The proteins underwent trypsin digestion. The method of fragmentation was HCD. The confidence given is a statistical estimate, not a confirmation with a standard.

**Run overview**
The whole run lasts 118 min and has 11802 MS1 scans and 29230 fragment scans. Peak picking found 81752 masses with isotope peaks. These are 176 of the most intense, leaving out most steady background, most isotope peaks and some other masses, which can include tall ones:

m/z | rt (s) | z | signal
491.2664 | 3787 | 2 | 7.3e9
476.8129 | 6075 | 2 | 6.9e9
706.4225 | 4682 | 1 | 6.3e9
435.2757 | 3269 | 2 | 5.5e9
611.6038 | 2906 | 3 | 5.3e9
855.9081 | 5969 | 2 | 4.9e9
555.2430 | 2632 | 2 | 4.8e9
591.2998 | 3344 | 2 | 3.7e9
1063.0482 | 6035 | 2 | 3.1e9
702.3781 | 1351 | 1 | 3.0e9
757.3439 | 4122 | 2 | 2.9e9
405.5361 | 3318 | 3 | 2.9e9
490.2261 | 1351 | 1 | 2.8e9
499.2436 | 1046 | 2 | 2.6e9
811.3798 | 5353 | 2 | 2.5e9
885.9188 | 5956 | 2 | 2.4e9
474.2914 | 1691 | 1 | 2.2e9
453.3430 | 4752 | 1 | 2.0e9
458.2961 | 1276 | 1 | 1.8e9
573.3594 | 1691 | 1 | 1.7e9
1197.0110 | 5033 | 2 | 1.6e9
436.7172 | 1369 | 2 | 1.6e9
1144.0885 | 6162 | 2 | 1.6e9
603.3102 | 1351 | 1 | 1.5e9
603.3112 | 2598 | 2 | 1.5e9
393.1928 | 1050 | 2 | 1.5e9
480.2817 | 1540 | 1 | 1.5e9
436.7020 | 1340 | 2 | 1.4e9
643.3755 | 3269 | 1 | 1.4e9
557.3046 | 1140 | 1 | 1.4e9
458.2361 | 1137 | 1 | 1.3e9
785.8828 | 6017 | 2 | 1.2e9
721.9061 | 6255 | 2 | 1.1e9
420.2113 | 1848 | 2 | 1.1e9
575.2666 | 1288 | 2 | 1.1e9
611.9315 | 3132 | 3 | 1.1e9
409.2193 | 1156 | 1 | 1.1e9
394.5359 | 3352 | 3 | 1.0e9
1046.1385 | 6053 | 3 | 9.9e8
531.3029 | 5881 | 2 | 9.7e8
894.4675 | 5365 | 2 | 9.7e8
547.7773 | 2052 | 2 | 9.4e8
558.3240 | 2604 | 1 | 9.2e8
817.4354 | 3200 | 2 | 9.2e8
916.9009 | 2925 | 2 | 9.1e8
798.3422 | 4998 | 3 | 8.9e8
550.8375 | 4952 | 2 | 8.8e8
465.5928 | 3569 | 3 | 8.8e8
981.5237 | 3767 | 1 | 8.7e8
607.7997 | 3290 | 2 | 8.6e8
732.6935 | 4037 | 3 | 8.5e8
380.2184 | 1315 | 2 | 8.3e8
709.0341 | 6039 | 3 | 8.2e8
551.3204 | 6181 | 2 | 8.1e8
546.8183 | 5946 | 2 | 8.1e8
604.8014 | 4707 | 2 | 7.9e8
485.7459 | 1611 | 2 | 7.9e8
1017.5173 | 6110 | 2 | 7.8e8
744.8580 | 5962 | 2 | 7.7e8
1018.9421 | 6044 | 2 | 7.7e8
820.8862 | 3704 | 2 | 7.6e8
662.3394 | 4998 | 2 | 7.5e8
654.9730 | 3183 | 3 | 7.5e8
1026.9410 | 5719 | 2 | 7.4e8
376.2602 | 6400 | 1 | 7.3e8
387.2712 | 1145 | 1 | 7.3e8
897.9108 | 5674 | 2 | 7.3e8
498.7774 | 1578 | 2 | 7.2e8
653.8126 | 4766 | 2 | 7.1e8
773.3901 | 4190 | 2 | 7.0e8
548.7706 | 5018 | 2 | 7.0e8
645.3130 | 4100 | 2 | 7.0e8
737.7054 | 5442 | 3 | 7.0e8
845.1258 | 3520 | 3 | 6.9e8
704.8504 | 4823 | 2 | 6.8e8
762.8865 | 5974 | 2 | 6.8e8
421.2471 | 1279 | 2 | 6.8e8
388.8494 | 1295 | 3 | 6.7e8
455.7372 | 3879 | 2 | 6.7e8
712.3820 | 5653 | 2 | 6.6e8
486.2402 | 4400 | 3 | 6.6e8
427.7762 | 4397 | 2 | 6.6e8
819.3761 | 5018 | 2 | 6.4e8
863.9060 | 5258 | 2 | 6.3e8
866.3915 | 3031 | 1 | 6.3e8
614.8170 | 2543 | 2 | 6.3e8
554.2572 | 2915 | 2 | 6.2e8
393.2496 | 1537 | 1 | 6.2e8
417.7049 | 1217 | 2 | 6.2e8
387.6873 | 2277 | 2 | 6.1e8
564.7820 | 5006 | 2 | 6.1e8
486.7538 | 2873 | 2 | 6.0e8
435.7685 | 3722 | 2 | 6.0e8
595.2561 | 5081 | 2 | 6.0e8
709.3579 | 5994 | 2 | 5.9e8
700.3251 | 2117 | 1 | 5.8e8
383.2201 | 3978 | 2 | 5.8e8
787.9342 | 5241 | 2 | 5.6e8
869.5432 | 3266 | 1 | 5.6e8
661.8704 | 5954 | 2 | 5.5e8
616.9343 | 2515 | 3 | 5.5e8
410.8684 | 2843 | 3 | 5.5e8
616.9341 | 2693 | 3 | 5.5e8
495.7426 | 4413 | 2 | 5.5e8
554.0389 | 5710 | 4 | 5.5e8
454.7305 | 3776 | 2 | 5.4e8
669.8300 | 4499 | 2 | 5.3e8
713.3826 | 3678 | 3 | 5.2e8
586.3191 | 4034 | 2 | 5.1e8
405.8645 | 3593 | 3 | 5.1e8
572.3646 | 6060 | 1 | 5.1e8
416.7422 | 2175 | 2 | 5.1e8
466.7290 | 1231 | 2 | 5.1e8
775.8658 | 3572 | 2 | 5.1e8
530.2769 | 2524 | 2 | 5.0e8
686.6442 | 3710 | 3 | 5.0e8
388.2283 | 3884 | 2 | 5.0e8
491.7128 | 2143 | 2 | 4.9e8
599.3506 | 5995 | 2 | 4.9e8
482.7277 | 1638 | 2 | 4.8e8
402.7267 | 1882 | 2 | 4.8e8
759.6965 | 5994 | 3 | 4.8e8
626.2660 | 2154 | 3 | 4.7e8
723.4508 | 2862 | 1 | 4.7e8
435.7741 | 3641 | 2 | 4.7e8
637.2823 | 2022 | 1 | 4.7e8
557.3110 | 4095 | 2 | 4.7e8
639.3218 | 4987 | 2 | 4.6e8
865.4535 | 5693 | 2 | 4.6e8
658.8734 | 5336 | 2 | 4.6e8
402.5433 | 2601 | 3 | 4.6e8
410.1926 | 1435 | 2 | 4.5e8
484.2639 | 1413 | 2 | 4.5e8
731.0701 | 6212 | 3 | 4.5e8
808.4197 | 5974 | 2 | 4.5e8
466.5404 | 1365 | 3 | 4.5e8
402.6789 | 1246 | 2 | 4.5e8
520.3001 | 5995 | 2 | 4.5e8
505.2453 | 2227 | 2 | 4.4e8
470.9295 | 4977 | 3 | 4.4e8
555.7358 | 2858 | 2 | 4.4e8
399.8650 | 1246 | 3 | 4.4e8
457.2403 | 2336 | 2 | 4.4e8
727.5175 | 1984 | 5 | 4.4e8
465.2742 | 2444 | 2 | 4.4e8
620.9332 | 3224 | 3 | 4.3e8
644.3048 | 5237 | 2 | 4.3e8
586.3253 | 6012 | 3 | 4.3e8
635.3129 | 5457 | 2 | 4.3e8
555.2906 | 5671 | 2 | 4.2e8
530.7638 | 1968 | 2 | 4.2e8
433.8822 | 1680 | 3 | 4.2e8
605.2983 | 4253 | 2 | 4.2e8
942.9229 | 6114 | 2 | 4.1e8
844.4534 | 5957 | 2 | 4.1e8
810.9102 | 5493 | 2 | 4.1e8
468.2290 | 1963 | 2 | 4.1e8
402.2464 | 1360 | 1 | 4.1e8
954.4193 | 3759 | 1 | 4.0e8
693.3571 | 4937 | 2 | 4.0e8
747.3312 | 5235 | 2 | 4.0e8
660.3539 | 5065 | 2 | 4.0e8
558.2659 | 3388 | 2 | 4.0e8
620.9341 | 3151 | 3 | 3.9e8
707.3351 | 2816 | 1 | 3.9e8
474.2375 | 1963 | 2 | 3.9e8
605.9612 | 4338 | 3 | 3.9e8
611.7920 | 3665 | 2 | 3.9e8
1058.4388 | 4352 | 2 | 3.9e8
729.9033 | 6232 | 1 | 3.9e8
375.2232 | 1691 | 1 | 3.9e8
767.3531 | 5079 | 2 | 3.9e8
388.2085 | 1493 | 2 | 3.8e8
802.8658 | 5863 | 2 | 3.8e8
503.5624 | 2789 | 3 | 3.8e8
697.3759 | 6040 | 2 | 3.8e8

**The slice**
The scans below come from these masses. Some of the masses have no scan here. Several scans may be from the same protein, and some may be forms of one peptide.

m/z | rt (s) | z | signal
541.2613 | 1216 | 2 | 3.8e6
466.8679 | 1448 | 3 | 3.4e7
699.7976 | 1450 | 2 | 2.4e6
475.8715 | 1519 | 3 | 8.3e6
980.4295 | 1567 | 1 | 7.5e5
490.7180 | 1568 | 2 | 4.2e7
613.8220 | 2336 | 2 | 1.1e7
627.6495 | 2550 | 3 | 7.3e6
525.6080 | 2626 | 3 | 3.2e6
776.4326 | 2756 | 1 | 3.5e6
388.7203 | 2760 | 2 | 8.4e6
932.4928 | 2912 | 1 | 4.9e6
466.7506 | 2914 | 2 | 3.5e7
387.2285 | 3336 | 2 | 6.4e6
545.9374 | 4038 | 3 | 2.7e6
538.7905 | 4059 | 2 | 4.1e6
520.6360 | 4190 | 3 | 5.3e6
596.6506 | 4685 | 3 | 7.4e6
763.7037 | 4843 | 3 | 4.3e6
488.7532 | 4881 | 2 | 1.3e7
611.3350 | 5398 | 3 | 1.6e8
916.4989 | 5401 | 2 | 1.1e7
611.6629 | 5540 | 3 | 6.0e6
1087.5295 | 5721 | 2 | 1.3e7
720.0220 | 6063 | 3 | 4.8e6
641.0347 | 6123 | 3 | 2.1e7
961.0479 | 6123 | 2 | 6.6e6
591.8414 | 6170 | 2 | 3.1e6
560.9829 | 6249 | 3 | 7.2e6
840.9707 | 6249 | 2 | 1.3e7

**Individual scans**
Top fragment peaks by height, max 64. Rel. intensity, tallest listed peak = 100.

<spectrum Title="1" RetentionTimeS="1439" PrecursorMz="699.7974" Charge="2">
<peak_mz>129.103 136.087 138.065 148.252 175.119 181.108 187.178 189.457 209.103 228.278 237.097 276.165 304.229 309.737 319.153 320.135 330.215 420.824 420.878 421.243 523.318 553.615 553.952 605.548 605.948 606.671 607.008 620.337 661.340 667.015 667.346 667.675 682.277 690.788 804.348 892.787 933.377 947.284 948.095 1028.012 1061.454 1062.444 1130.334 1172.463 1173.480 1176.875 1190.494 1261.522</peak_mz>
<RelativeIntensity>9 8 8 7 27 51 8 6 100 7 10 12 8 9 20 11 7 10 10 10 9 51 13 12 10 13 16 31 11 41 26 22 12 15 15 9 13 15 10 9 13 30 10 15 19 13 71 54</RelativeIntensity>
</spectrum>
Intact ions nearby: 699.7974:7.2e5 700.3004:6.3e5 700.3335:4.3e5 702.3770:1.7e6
Best candidate: HAQEEMTHMQ(+0.98)R
Confidence: 90%
Labelled peaks:
y1	175.12
a2	181.11
b2	209.10
b3-H2O	319.15
b3-NH3	320.14
prec-H2O 2+	690.79
y6	804.35
y7	933.38
y8	1062.44
y9-H2O	1172.46
y9-NH3	1173.48
y9	1190.49
y10	1261.52

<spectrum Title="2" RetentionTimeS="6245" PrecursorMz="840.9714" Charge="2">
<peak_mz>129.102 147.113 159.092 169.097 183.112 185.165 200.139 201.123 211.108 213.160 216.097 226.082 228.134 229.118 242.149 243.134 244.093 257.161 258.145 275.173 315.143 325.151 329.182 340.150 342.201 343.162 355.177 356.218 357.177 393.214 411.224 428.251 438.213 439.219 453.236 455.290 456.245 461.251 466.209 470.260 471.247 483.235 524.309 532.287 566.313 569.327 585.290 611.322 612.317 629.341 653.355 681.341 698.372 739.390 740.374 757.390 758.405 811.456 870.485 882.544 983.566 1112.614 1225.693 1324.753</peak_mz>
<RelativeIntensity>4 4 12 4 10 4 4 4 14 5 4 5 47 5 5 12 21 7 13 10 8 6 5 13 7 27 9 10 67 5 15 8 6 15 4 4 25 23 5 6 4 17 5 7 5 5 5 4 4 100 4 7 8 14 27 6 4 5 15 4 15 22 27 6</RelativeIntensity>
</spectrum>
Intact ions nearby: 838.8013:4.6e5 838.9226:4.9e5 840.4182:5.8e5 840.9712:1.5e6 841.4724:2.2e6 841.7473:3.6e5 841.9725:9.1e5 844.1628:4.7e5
Best candidate: LNEVIELLQPAWQK
Confidence: 99%
Labelled peaks:
y1-H2O	129.10
y1	147.11
imm(W)	159.09
PA internal	169.10
VI-CO internal	185.17
a2	200.14
EV-CO internal	201.12
b2-NH3	211.11
VI internal	213.16
NE-CO internal	216.10
NE-H2O internal	226.08
b2	228.13
EV internal	229.12
LQ internal	242.15
IE internal	243.13
NE internal	244.09
y2-H2O	257.16
y2-NH3	258.15
y2	275.17
WQ internal	315.14
NEV-H2O internal	325.15
a3	329.18
b3-NH3	340.15
EVI internal	342.20
NEV internal	343.16
PAW internal	355.18
IEL internal	356.22
b3	357.18
a4	428.25
b4-NH3	439.22
VIEL internal	455.29
b4	456.25
y3	461.25
EVIE internal	471.25
QPAW internal	483.24
y4	532.29
b5	569.33
y5-NH3	612.32
y5	629.34
b6-NH3	681.34
b6	698.37
y6-NH3	740.37
b7	811.46
y7	870.49
y8	983.57
y9	1112.61
y10	1225.69
y11	1324.75

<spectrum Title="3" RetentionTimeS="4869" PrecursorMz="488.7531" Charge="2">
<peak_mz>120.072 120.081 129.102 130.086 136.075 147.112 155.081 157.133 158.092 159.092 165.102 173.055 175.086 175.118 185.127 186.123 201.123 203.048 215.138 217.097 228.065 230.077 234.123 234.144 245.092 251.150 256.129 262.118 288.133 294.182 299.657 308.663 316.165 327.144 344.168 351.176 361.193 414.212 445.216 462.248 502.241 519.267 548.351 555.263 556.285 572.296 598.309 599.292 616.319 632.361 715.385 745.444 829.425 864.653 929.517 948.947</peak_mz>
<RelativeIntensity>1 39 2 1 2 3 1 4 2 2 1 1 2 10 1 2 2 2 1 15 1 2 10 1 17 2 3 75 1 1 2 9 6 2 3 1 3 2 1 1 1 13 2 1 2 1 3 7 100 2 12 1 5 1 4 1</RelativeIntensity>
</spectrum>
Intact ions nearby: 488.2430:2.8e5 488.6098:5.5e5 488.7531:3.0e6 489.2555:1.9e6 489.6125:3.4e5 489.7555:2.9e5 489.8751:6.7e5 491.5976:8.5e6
Best candidate: FNVPGTWR
Confidence: 99%
Labelled peaks:
imm(F)	120.08
PG internal	155.08
y1-NH3	158.09
imm(W)	159.09
y1	175.12
a2	234.12
b2-NH3	245.09
PGT internal	256.13
b2	262.12
TW internal	288.13
y5-H2O 2+	299.66
y5 2+	308.66
y2-NH3	344.17
b3	361.19
y3-NH3	445.22
y3	462.25
y4-NH3	502.24
y4	519.27
b6-H2O	598.31
b6-NH3	599.29
b6	616.32
y6	715.39
y7	829.43

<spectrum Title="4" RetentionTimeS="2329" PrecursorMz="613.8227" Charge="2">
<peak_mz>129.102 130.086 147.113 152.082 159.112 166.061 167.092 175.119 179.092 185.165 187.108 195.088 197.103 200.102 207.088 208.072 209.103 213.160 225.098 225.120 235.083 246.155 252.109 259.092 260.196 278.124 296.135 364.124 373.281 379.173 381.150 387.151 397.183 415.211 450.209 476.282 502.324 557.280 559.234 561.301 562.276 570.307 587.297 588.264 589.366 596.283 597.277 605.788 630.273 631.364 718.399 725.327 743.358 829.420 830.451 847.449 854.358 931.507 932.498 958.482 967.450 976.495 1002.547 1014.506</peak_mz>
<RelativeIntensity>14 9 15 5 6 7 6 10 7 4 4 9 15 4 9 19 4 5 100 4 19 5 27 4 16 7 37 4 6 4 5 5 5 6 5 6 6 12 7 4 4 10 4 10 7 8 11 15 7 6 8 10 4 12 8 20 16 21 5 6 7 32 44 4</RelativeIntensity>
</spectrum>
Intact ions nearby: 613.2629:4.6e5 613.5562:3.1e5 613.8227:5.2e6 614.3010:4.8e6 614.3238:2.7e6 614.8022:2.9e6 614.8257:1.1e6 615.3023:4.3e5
Best candidate: no peptide assigned

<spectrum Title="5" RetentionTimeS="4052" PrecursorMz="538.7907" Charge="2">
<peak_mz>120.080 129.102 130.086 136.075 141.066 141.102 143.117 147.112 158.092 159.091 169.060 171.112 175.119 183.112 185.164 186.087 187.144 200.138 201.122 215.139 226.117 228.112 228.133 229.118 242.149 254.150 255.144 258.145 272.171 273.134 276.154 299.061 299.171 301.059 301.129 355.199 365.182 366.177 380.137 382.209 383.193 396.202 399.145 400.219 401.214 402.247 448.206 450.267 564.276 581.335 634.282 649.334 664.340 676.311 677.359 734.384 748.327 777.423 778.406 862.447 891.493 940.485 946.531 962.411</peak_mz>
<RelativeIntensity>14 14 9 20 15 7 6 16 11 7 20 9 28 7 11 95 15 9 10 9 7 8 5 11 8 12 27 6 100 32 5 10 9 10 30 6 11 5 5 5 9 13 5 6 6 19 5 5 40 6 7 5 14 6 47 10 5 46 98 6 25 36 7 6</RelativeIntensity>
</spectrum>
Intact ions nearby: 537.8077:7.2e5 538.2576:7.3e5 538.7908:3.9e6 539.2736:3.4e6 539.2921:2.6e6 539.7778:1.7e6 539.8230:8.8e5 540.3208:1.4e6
Best candidate: ANITLYEPR
Confidence: 99%
Labelled peaks:
imm(Y)	136.08
a2	158.09
b2-NH3	169.06
y1	175.12
b2	186.09
IT-CO internal	187.14
NI-CO internal	200.14
IT internal	215.14
NI internal	228.13
y2-NH3	255.14
y2	272.17
b3	299.17
b4-H2O	382.21
b4-NH3	383.19
b4	400.22
y3	401.21
y4	564.28
y5	677.36
y6	778.41
y7	891.49
Looks chimeric with: HYLFDVQR, 2+, precursor 539.28. Ions: b2 301.13, y3 402.25, y5 664.34, b5 676.31, y6 777.42, y7 940.49

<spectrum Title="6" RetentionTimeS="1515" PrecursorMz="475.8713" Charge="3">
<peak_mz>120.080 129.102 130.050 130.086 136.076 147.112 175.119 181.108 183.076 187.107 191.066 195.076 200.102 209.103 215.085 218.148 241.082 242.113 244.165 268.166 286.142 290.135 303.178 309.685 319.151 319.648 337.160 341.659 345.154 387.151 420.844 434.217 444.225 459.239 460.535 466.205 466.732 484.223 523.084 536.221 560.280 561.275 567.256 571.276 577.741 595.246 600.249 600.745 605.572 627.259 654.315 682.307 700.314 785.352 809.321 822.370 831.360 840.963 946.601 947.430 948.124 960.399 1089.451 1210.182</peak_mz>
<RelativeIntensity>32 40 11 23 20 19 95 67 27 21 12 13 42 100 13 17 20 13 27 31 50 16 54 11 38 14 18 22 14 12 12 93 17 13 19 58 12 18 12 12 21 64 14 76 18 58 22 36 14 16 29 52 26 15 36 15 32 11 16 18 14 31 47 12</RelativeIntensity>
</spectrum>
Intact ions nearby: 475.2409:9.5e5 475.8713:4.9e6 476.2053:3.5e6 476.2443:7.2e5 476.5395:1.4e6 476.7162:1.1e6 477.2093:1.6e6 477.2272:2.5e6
Against scan 1, this peptide measures about 27.01 Da heavier. The peaks in common include that scan's b2 and y1. Moved by the same mass: that scan's y6 to 831.36, y7 to 960.40, y8 to 1089.45.
Best candidate: HAQEEMT(+27.99)HMQR
Confidence: 90%
Labelled peaks:
y1	175.12
a2	181.11
AQ internal	200.10
b2	209.10
y4 2+	286.14
y2	303.18
b3-H2O	319.15
b3	337.16
y5-H2O 2+	341.66
QEE internal	387.15
y3	434.22
b4	466.21
y8-H2O 2+	536.22
a5	567.26
y4	571.28
b5	595.25
y9-H2O 2+	600.25
y9-NH3 2+	600.75
y5-H2O	682.31
y5	700.31
y6	831.36
y7	960.40
y8	1089.45

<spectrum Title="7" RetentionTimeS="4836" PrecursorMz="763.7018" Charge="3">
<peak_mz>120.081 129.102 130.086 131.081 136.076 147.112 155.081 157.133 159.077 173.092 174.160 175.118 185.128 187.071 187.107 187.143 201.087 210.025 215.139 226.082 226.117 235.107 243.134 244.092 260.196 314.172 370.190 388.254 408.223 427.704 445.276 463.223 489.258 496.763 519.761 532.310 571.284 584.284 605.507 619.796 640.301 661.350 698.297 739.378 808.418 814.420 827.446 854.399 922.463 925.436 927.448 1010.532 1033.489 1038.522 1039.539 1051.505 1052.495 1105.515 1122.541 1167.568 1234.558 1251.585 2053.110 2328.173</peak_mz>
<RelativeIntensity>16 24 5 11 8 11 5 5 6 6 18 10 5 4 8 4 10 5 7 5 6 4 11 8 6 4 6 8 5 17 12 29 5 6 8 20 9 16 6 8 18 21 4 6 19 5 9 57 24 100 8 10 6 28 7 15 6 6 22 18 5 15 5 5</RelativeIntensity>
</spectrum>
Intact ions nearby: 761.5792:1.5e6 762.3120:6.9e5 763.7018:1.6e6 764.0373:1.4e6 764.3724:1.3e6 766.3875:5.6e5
Best candidate: no confident match

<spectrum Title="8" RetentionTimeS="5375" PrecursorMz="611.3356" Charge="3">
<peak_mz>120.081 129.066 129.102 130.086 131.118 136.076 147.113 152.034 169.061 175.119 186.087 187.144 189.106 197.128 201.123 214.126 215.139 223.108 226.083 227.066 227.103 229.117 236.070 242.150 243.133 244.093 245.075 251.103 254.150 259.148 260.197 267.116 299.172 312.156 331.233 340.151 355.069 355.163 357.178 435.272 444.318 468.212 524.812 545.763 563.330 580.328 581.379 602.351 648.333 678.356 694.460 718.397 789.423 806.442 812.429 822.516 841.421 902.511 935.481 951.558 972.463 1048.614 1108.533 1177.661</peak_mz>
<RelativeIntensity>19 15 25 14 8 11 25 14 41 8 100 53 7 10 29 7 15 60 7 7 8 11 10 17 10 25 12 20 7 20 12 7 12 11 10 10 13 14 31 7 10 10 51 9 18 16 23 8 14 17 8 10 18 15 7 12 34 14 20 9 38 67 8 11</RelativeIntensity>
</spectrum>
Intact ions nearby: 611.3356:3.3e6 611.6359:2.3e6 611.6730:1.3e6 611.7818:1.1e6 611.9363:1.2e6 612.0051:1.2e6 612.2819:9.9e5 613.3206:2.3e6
Best candidate: GQIQDIEPEQIHLAIK
Confidence: 99%
Labelled peaks:
y1-H2O	129.10
y1-NH3	130.09
y1	147.11
b2-NH3	169.06
b2	186.09
y2	260.20
b3	299.17
y3	331.23
PEQ internal	355.16
IQD internal	357.18
IHLA internal	435.27
y4	444.32
y9 2+	524.81
y10-H2O 2+	580.33
y5	581.38
y6	694.46
y7	822.52
y8	951.56
y9	1048.61
y10	1177.66
Looks chimeric with: SYMYDFIQR, 2+, precursor 611.78. Ions: y1 175.12, b2 251.10, y4 563.33, y5 678.36, y6 841.42, y7 972.46

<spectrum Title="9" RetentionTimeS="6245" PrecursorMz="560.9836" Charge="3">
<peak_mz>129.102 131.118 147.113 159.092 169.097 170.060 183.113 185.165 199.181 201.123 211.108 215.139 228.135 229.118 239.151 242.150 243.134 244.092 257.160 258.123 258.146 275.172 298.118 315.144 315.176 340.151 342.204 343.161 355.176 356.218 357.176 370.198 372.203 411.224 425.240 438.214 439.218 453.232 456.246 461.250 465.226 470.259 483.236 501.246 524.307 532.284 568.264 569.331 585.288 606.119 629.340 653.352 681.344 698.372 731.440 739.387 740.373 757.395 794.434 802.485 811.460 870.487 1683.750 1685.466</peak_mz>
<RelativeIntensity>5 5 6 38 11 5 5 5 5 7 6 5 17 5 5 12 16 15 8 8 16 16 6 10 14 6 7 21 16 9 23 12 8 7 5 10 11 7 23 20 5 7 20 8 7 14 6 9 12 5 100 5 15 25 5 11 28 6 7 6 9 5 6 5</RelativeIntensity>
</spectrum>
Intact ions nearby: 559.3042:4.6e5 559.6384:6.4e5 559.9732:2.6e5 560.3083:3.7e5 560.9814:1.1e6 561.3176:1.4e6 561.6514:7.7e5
The same neutral mass as scan 2, in a different charge state and at about the same time. The peaks in common include scan 2's b6, b7, y1, y2, y3, y4, y5 and y7.
Best candidate: LNEVIELLQPAWQK
Confidence: 99%
Labelled peaks:
y1-H2O	129.10
y1	147.11
imm(W)	159.09
PA internal	169.10
EV-CO internal	201.12
b2-NH3	211.11
IE-CO internal	215.14
b2	228.14
EV internal	229.12
LQ internal	242.15
IE internal	243.13
NE internal	244.09
y2-H2O	257.16
AW internal	258.12
y2-NH3	258.15
y2	275.17
WQ internal	315.14
y5 2+	315.18
b3-NH3	340.15
EVI internal	342.20
NEV internal	343.16
PAW internal	355.18
IEL internal	356.22
b3	357.18
b4-NH3	439.22
b4	456.25
y3	461.25
QPAW internal	483.24
y4	532.28
b5	569.33
y5	629.34
b6-NH3	681.34
b6	698.37
y6-NH3	740.37
y6	757.40
b7-NH3	794.43
b7	811.46
y7	870.49

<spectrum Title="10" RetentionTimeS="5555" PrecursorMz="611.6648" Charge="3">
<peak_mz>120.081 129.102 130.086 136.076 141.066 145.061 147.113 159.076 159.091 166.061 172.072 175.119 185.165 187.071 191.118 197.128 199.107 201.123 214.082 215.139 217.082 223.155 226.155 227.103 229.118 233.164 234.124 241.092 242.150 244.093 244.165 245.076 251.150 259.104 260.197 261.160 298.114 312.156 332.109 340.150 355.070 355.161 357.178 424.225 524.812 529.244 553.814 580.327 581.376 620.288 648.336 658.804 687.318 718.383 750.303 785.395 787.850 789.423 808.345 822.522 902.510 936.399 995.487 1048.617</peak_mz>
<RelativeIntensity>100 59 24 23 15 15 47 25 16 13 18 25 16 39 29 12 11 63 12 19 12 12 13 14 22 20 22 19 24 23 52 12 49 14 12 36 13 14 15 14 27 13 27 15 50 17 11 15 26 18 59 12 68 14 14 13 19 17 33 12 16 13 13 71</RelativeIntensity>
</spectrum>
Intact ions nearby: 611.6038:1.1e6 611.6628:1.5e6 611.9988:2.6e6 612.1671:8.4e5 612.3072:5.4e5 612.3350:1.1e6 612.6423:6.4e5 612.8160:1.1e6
Relative to scan 8, the neutral mass is about 0.99 Da heavier. Recurring here: that scan's y1, y2, y5, y7, y9 and y9 2+. Moved by the same mass: that scan's b2 to 187.07.
Best candidate: GQ(+0.98)IQDIEPEQIHLAIK
Confidence: 85%
Labelled peaks:
y1-H2O	129.10
y1-NH3	130.09
y1	147.11
a2	159.08
b2	187.07
y2	260.20
PEQ internal	355.16
IQD internal	357.18
y9 2+	524.81
y10-H2O 2+	580.33
y5	581.38
y7	822.52
y9	1048.62

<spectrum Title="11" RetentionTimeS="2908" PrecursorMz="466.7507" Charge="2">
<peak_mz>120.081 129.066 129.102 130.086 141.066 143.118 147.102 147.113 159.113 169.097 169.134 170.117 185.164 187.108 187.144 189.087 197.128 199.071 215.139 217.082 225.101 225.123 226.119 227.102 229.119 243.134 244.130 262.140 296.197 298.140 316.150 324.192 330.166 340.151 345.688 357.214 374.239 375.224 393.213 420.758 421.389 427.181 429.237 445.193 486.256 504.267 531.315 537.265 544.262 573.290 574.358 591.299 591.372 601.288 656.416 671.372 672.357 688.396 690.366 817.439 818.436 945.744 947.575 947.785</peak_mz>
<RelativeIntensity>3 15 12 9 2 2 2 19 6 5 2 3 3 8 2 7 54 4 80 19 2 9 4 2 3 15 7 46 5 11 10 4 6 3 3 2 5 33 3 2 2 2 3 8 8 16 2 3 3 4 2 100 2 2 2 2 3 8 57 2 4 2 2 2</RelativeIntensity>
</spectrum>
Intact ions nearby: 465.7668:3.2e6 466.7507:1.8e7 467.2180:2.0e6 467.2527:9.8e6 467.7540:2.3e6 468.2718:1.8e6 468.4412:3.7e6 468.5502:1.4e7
Best candidate: EIVSELN(+0.98)K
Confidence: 99%
Labelled peaks:
y1-H2O	129.10
y1-NH3	130.09
y1	147.11
VS-CO internal	159.11
VS-H2O internal	169.10
VS internal	187.11
SE-CO internal	189.09
SE-H2O internal	199.07
a2	215.14
SE internal	217.08
b2-H2O	225.12
LN(+0.98) internal	229.12
b2	243.13
y2-H2O	244.13
y2	262.14
VSE-H2O internal	298.14
VSE internal	316.15
b3-H2O	324.19
SEL internal	330.17
y6 2+	345.69
y3-H2O	357.21
y3	375.22
b4	429.24
SELN(+0.98) internal	445.19
y4-H2O	486.26
y4	504.27
y5-H2O	573.29
y5	591.30
y6-H2O	672.36
y6	690.37

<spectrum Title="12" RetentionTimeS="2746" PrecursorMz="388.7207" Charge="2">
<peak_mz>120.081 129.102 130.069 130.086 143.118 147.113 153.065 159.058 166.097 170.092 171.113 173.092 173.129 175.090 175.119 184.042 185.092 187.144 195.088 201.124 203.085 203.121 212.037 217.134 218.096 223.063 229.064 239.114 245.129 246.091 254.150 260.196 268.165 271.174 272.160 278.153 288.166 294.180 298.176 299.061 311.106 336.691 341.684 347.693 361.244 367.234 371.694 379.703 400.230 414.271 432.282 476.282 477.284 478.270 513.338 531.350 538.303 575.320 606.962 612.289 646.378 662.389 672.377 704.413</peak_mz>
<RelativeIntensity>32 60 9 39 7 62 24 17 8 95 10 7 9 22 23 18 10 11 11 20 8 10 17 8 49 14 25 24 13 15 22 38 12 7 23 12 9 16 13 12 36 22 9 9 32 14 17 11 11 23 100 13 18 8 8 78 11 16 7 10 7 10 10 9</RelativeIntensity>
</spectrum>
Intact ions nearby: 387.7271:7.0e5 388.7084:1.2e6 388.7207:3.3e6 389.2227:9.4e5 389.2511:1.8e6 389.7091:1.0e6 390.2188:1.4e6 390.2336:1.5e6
Best candidate: NMVATLK
Confidence: 99%
Labelled peaks:
y1-H2O	129.10
y1-NH3	130.09
y1	147.11
a2	218.10
b2-NH3	229.06
b2	246.09
VAT-H2O internal	254.15
y2	260.20
VAT internal	272.16
y3	361.24
y4-H2O	414.27
y4	432.28
y5-H2O	513.34
y5	531.35
y6	662.39

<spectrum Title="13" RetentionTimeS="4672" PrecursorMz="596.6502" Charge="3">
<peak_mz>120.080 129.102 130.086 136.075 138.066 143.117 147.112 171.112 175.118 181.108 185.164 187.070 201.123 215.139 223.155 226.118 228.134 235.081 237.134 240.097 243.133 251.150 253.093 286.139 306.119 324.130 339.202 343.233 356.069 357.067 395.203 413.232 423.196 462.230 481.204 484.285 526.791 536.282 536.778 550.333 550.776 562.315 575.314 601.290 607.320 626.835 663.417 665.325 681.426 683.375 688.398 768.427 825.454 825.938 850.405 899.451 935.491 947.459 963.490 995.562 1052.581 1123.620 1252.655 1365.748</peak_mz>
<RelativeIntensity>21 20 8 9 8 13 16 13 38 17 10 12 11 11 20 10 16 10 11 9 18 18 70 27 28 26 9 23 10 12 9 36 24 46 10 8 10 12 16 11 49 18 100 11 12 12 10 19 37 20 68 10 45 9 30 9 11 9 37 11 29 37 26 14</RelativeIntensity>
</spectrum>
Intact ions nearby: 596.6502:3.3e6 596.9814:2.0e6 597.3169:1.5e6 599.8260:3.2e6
Best candidate: HEAVLAS(+27.99)GGLHIIGTER
Confidence: 55%
Close rivals: HEAVLS(+27.99)AGGLHIIGTER 20%; (+27.99)-HEAVLASGGLHIIGTER 5%
Labelled peaks for the leading candidate:
AV-CO internal	143.12
AV internal	171.11
y1	175.12
AS(+27.99) internal	187.07
LH-CO internal	223.16
GGL internal	228.13
LH internal	251.15
y7 2+	413.23
y4	462.23
y10 2+	526.79
b11 2+	550.78
y5	575.31
b12 2+	607.32
y6	688.40
y7	825.45
y16 2+	825.94
b9	850.41
a10	935.49
b10	963.49
y9	995.56
y10	1052.58

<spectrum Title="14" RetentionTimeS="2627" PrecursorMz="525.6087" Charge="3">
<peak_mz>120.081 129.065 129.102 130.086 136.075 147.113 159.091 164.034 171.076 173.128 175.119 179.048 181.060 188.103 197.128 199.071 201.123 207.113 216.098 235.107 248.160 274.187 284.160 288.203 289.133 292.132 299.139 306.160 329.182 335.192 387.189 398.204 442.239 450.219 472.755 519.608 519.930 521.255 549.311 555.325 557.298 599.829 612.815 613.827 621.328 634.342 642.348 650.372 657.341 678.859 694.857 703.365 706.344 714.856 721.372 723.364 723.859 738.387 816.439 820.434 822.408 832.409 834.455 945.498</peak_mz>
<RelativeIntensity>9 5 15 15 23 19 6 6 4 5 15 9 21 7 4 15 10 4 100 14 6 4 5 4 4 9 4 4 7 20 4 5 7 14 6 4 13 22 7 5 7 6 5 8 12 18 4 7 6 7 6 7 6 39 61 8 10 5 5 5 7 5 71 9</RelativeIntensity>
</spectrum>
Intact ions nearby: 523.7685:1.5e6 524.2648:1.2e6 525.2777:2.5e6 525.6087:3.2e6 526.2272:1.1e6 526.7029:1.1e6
Best candidate: RVEGISALRDESDK
Confidence: 99%
Labelled peaks:
b2-NH3 2+	120.08
y1-H2O	129.10
y1-NH3	130.09
y1	147.11
b4	442.24
prec-H2O 3+	519.61
prec-NH3 3+	519.93
b10 2+	549.31
b5	555.33
b11 2+	613.83
b6	642.35
b12 2+	657.34
b13-NH3 2+	706.34
b13 2+	714.86
Looks chimeric with: SQLSLADSTK, 2+, precursor 525.28. Ions: b2 216.10, y2 248.16, b3 329.18, y3 335.19, y4 450.22, y5 521.26, y6 634.34, y7 721.37, y8 834.46

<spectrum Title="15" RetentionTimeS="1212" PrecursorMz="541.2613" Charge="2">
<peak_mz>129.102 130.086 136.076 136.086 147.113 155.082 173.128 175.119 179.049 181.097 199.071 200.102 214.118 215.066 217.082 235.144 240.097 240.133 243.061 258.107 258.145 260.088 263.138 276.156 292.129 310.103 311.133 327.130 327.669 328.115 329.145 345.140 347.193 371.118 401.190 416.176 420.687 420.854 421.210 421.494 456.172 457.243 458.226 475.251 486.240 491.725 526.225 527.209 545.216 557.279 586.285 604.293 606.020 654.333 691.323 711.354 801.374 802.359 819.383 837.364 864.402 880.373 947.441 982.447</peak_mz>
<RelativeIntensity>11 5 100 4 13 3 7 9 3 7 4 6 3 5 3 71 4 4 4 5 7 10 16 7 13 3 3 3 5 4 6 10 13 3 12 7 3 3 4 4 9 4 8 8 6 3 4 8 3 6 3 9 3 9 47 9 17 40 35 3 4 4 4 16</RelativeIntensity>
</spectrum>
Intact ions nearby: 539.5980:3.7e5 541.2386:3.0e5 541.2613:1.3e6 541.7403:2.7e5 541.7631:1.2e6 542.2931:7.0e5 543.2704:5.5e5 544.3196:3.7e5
Best candidate: VYQSEQAEK
Confidence: 99%
Labelled peaks:
y1-H2O	129.10
y1-NH3	130.09
imm(Y)	136.08
y1	147.11
SE-H2O internal	199.07
QA internal	200.10
SE internal	217.08
a2	235.14
EQ-H2O internal	240.10
EQ internal	258.11
y2-H2O	258.15
b2	263.14
y2	276.16
YQ internal	292.13
EQA-H2O internal	311.13
QSE-H2O internal	327.13
EQA internal	329.15
QSE internal	345.14
y3	347.19
y7-H2O 2+	401.19
SEQA internal	416.18
y4-H2O	457.24
y4-NH3	458.23
y4	475.25
y8 2+	491.73
y5-H2O	586.29
y5	604.29
y6	691.32
y7-H2O	801.37
y7-NH3	802.36
y7	819.38
y8	982.45

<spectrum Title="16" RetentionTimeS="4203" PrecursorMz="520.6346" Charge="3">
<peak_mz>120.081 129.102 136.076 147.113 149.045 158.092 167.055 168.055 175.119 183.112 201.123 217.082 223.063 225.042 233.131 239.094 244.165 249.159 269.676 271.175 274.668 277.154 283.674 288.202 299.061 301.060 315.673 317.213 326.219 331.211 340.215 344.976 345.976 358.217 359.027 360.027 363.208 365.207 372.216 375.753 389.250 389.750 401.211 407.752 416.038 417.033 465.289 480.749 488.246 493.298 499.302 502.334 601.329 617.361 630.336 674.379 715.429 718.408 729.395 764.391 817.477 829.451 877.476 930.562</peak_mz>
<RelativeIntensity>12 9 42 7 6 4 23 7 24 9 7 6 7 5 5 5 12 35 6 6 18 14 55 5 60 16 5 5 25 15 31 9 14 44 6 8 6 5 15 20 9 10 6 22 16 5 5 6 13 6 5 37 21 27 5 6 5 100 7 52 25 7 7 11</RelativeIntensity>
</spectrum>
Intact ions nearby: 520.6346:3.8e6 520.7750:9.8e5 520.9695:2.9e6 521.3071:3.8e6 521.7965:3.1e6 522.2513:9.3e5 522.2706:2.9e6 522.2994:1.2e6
Best candidate: RKPTM(+15.99)LVTDLTLR
Confidence: 99%
Labelled peaks:
y1-NH3	158.09
y1	175.12
y2-NH3	271.18
y2	288.20
b5 2+	315.67
b6-H2O 2+	363.21
b6 2+	372.22
y3	389.25
b4-H2O	465.29
prec-CH4SO 3+	499.30
y4	502.33
y5	617.36
b5	630.34
y6	718.41
y7	817.48
y8	930.56

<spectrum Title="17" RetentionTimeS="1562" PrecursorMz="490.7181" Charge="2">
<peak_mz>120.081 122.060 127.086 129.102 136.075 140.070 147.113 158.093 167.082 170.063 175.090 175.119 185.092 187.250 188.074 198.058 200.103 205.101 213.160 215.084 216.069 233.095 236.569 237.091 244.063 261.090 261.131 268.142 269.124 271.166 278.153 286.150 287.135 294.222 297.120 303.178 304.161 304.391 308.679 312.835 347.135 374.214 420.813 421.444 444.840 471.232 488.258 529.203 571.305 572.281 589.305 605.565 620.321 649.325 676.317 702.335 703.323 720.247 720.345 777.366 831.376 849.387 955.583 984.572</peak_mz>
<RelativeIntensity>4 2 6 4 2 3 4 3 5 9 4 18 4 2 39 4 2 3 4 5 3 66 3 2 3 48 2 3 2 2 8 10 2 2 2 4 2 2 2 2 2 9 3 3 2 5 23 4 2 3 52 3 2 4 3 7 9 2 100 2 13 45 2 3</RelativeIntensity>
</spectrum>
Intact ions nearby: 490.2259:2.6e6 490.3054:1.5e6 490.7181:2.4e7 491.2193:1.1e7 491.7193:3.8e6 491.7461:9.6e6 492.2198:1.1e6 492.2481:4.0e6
Best candidate: MEMTNAQR
Confidence: 99%
Labelled peaks:
y1-NH3	158.09
y1	175.12
AQ internal	200.10
a2	233.10
b2	261.09
TNA-H2O internal	269.12
y2-NH3	286.15
TNA internal	287.14
y2	303.18
y3	374.21
y4-NH3	471.23
y4	488.26
y5-NH3	572.28
y5	589.31
y6-H2O	702.34
y6-NH3	703.32
y6	720.35
y7-H2O	831.38
y7	849.39

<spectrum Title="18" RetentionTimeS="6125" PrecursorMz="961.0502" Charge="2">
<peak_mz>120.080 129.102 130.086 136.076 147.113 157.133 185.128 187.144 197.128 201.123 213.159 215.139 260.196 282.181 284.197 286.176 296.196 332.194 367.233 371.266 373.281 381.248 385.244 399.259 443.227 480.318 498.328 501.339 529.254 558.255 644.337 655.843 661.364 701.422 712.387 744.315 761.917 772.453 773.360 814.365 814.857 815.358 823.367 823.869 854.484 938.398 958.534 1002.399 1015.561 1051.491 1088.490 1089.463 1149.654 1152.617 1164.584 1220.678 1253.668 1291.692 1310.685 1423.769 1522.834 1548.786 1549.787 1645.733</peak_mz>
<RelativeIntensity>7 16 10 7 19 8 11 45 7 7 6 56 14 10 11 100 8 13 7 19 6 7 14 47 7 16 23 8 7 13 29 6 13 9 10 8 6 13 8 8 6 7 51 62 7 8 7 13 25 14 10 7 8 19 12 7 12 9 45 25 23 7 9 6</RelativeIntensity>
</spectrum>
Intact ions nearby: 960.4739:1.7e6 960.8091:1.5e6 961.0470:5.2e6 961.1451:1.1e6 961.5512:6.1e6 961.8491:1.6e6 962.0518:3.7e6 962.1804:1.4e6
Best candidate: TIAIVIGTHGWAAEQLLK
Confidence: 99%
Labelled peaks:
y1-H2O	129.10
y1-NH3	130.09
y1	147.11
IA-CO internal	157.13
IA internal	185.13
a2	187.14
b2-H2O	197.13
IV internal	213.16
b2	215.14
y2	260.20
AIV internal	284.20
b3	286.18
a4	371.27
y3	373.28
b4-H2O	381.25
b4	399.26
b5-H2O	480.32
b5	498.33
y4	501.34
y12 2+	655.84
y6	701.42
y13 2+	712.39
y14 2+	761.92
y7	772.45
y8	958.53
y9	1015.56
y10	1152.62
b12	1220.68
y11	1253.67
y12	1310.69
y13	1423.77
y14	1522.83

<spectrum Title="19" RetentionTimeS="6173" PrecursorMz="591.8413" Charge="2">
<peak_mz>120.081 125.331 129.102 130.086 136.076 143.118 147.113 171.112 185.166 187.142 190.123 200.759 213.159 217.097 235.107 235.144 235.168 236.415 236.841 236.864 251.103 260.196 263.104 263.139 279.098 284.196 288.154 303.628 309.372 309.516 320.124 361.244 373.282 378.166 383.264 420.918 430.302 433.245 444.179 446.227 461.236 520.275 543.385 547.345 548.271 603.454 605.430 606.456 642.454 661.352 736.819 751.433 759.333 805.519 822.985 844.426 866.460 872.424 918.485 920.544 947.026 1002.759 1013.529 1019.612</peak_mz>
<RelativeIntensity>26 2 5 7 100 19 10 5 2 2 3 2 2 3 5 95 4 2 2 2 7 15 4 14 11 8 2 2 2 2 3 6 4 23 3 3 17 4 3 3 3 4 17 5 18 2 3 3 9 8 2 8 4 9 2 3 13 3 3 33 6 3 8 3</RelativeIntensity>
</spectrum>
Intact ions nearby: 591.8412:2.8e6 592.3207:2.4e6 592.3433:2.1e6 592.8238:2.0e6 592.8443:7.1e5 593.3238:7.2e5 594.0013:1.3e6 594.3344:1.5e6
Best candidate: YVDYVLGIIK
Confidence: 99%
Labelled peaks:
y1-H2O	129.10
y1-NH3	130.09
imm(Y)	136.08
LG-CO internal	143.12
y1	147.11
LG internal	171.11
VL-CO internal	185.17
VL internal	213.16
a2	235.14
DY-CO internal	251.10
y2	260.20
b2	263.14
DY internal	279.10
LGI internal	284.20
y3	373.28
b3	378.17
VLGI internal	383.26
y4	430.30
YVLG internal	433.25
y5	543.39
y6	642.45
y7	805.52
y8	920.54
y9	1019.61

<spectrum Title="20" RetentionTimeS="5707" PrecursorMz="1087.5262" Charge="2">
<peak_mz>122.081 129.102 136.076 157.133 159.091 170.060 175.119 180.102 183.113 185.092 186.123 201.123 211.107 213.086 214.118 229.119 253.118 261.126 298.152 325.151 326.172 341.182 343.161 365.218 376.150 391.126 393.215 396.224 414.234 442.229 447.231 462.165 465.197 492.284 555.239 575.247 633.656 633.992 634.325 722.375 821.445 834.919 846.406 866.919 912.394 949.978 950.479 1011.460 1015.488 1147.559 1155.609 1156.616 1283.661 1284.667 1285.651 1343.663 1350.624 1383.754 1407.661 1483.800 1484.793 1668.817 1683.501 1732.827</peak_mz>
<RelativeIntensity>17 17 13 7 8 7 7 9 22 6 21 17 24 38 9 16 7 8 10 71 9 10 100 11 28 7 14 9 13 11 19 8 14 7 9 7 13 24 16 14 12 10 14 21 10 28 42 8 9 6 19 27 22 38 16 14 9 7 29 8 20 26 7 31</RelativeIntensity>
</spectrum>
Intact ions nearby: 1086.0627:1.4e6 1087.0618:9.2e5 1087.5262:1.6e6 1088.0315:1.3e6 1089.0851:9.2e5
Best candidate: not identified

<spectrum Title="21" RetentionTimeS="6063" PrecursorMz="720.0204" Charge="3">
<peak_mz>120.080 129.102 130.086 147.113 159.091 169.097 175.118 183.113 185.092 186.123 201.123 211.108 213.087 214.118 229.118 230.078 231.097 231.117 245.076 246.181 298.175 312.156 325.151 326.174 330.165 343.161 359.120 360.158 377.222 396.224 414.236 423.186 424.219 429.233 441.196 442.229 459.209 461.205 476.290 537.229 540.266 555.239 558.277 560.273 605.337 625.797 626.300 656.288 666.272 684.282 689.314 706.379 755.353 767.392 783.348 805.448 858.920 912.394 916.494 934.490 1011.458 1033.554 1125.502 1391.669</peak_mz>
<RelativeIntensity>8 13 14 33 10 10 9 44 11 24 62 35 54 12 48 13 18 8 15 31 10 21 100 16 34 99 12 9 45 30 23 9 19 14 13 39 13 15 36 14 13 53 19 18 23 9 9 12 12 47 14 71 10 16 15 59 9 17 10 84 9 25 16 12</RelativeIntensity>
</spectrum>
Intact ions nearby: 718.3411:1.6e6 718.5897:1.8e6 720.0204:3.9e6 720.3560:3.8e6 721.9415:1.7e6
Best candidate: unknown

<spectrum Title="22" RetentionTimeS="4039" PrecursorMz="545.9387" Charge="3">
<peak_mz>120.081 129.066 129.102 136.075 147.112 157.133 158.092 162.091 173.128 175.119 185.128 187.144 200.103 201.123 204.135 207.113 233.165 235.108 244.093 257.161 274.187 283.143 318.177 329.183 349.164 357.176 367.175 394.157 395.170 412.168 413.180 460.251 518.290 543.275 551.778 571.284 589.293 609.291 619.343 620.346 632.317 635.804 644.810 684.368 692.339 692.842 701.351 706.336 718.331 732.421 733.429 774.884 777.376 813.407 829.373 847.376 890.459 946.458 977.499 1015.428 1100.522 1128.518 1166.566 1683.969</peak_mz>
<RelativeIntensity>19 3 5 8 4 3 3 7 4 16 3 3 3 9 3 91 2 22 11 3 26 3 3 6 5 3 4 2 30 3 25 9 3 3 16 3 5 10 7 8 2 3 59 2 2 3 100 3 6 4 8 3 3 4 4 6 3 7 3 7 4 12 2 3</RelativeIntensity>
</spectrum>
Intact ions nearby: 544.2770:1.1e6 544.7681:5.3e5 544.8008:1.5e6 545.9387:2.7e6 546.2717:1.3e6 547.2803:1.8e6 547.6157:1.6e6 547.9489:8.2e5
Best candidate: SFLADRVEEEGEVR
Confidence: 99%
Labelled peaks:
imm(F)	120.08
LA-CO internal	157.13
y1-NH3	158.09
y1	175.12
LA internal	185.13
a2	207.11
b2	235.11
y2-NH3	257.16
y2	274.19
y4	460.25
y9 2+	551.78
y5-H2O	571.28
y5	589.29
y10 2+	609.29
y11-H2O 2+	635.80
y11 2+	644.81
y12-H2O 2+	692.34
y12-NH3 2+	692.84
y12 2+	701.35
y6	718.33
y13 2+	774.88
y7-H2O	829.37
y7	847.38

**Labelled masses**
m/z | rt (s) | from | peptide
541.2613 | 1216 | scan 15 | VYQSEQAEK
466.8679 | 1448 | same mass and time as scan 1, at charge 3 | HAQEEMTHMQ(+0.98)R
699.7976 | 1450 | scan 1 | HAQEEMTHMQ(+0.98)R
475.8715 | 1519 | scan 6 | HAQEEMT(+27.99)HMQR
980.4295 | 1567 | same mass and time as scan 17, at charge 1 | MEMTNAQR
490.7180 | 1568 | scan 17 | MEMTNAQR
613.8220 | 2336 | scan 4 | not assigned
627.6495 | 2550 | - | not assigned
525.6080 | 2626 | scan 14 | RVEGISALRDESDK
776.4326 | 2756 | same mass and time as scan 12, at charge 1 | NMVATLK
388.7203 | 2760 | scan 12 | NMVATLK
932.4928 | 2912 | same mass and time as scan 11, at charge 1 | EIVSELN(+0.98)K
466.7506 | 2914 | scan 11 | EIVSELN(+0.98)K
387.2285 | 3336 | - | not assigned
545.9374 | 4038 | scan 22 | SFLADRVEEEGEVR
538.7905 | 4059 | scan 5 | ANITLYEPR
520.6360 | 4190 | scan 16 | RKPTM(+15.99)LVTDLTLR
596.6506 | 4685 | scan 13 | HEAVLAS(+27.99)GGLHIIGTER (uncertain)
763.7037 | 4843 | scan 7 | not assigned
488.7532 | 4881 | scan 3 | FNVPGTWR
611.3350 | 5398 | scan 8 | GQIQDIEPEQIHLAIK
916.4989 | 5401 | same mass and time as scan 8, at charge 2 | GQIQDIEPEQIHLAIK
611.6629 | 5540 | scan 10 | GQ(+0.98)IQDIEPEQIHLAIK
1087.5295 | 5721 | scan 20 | not assigned
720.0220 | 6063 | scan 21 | not assigned
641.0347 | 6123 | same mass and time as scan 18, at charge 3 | TIAIVIGTHGWAAEQLLK
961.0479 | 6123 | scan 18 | TIAIVIGTHGWAAEQLLK
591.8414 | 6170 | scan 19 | YVDYVLGIIK
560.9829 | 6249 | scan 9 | LNEVIELLQPAWQK
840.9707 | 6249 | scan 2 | LNEVIELLQPAWQK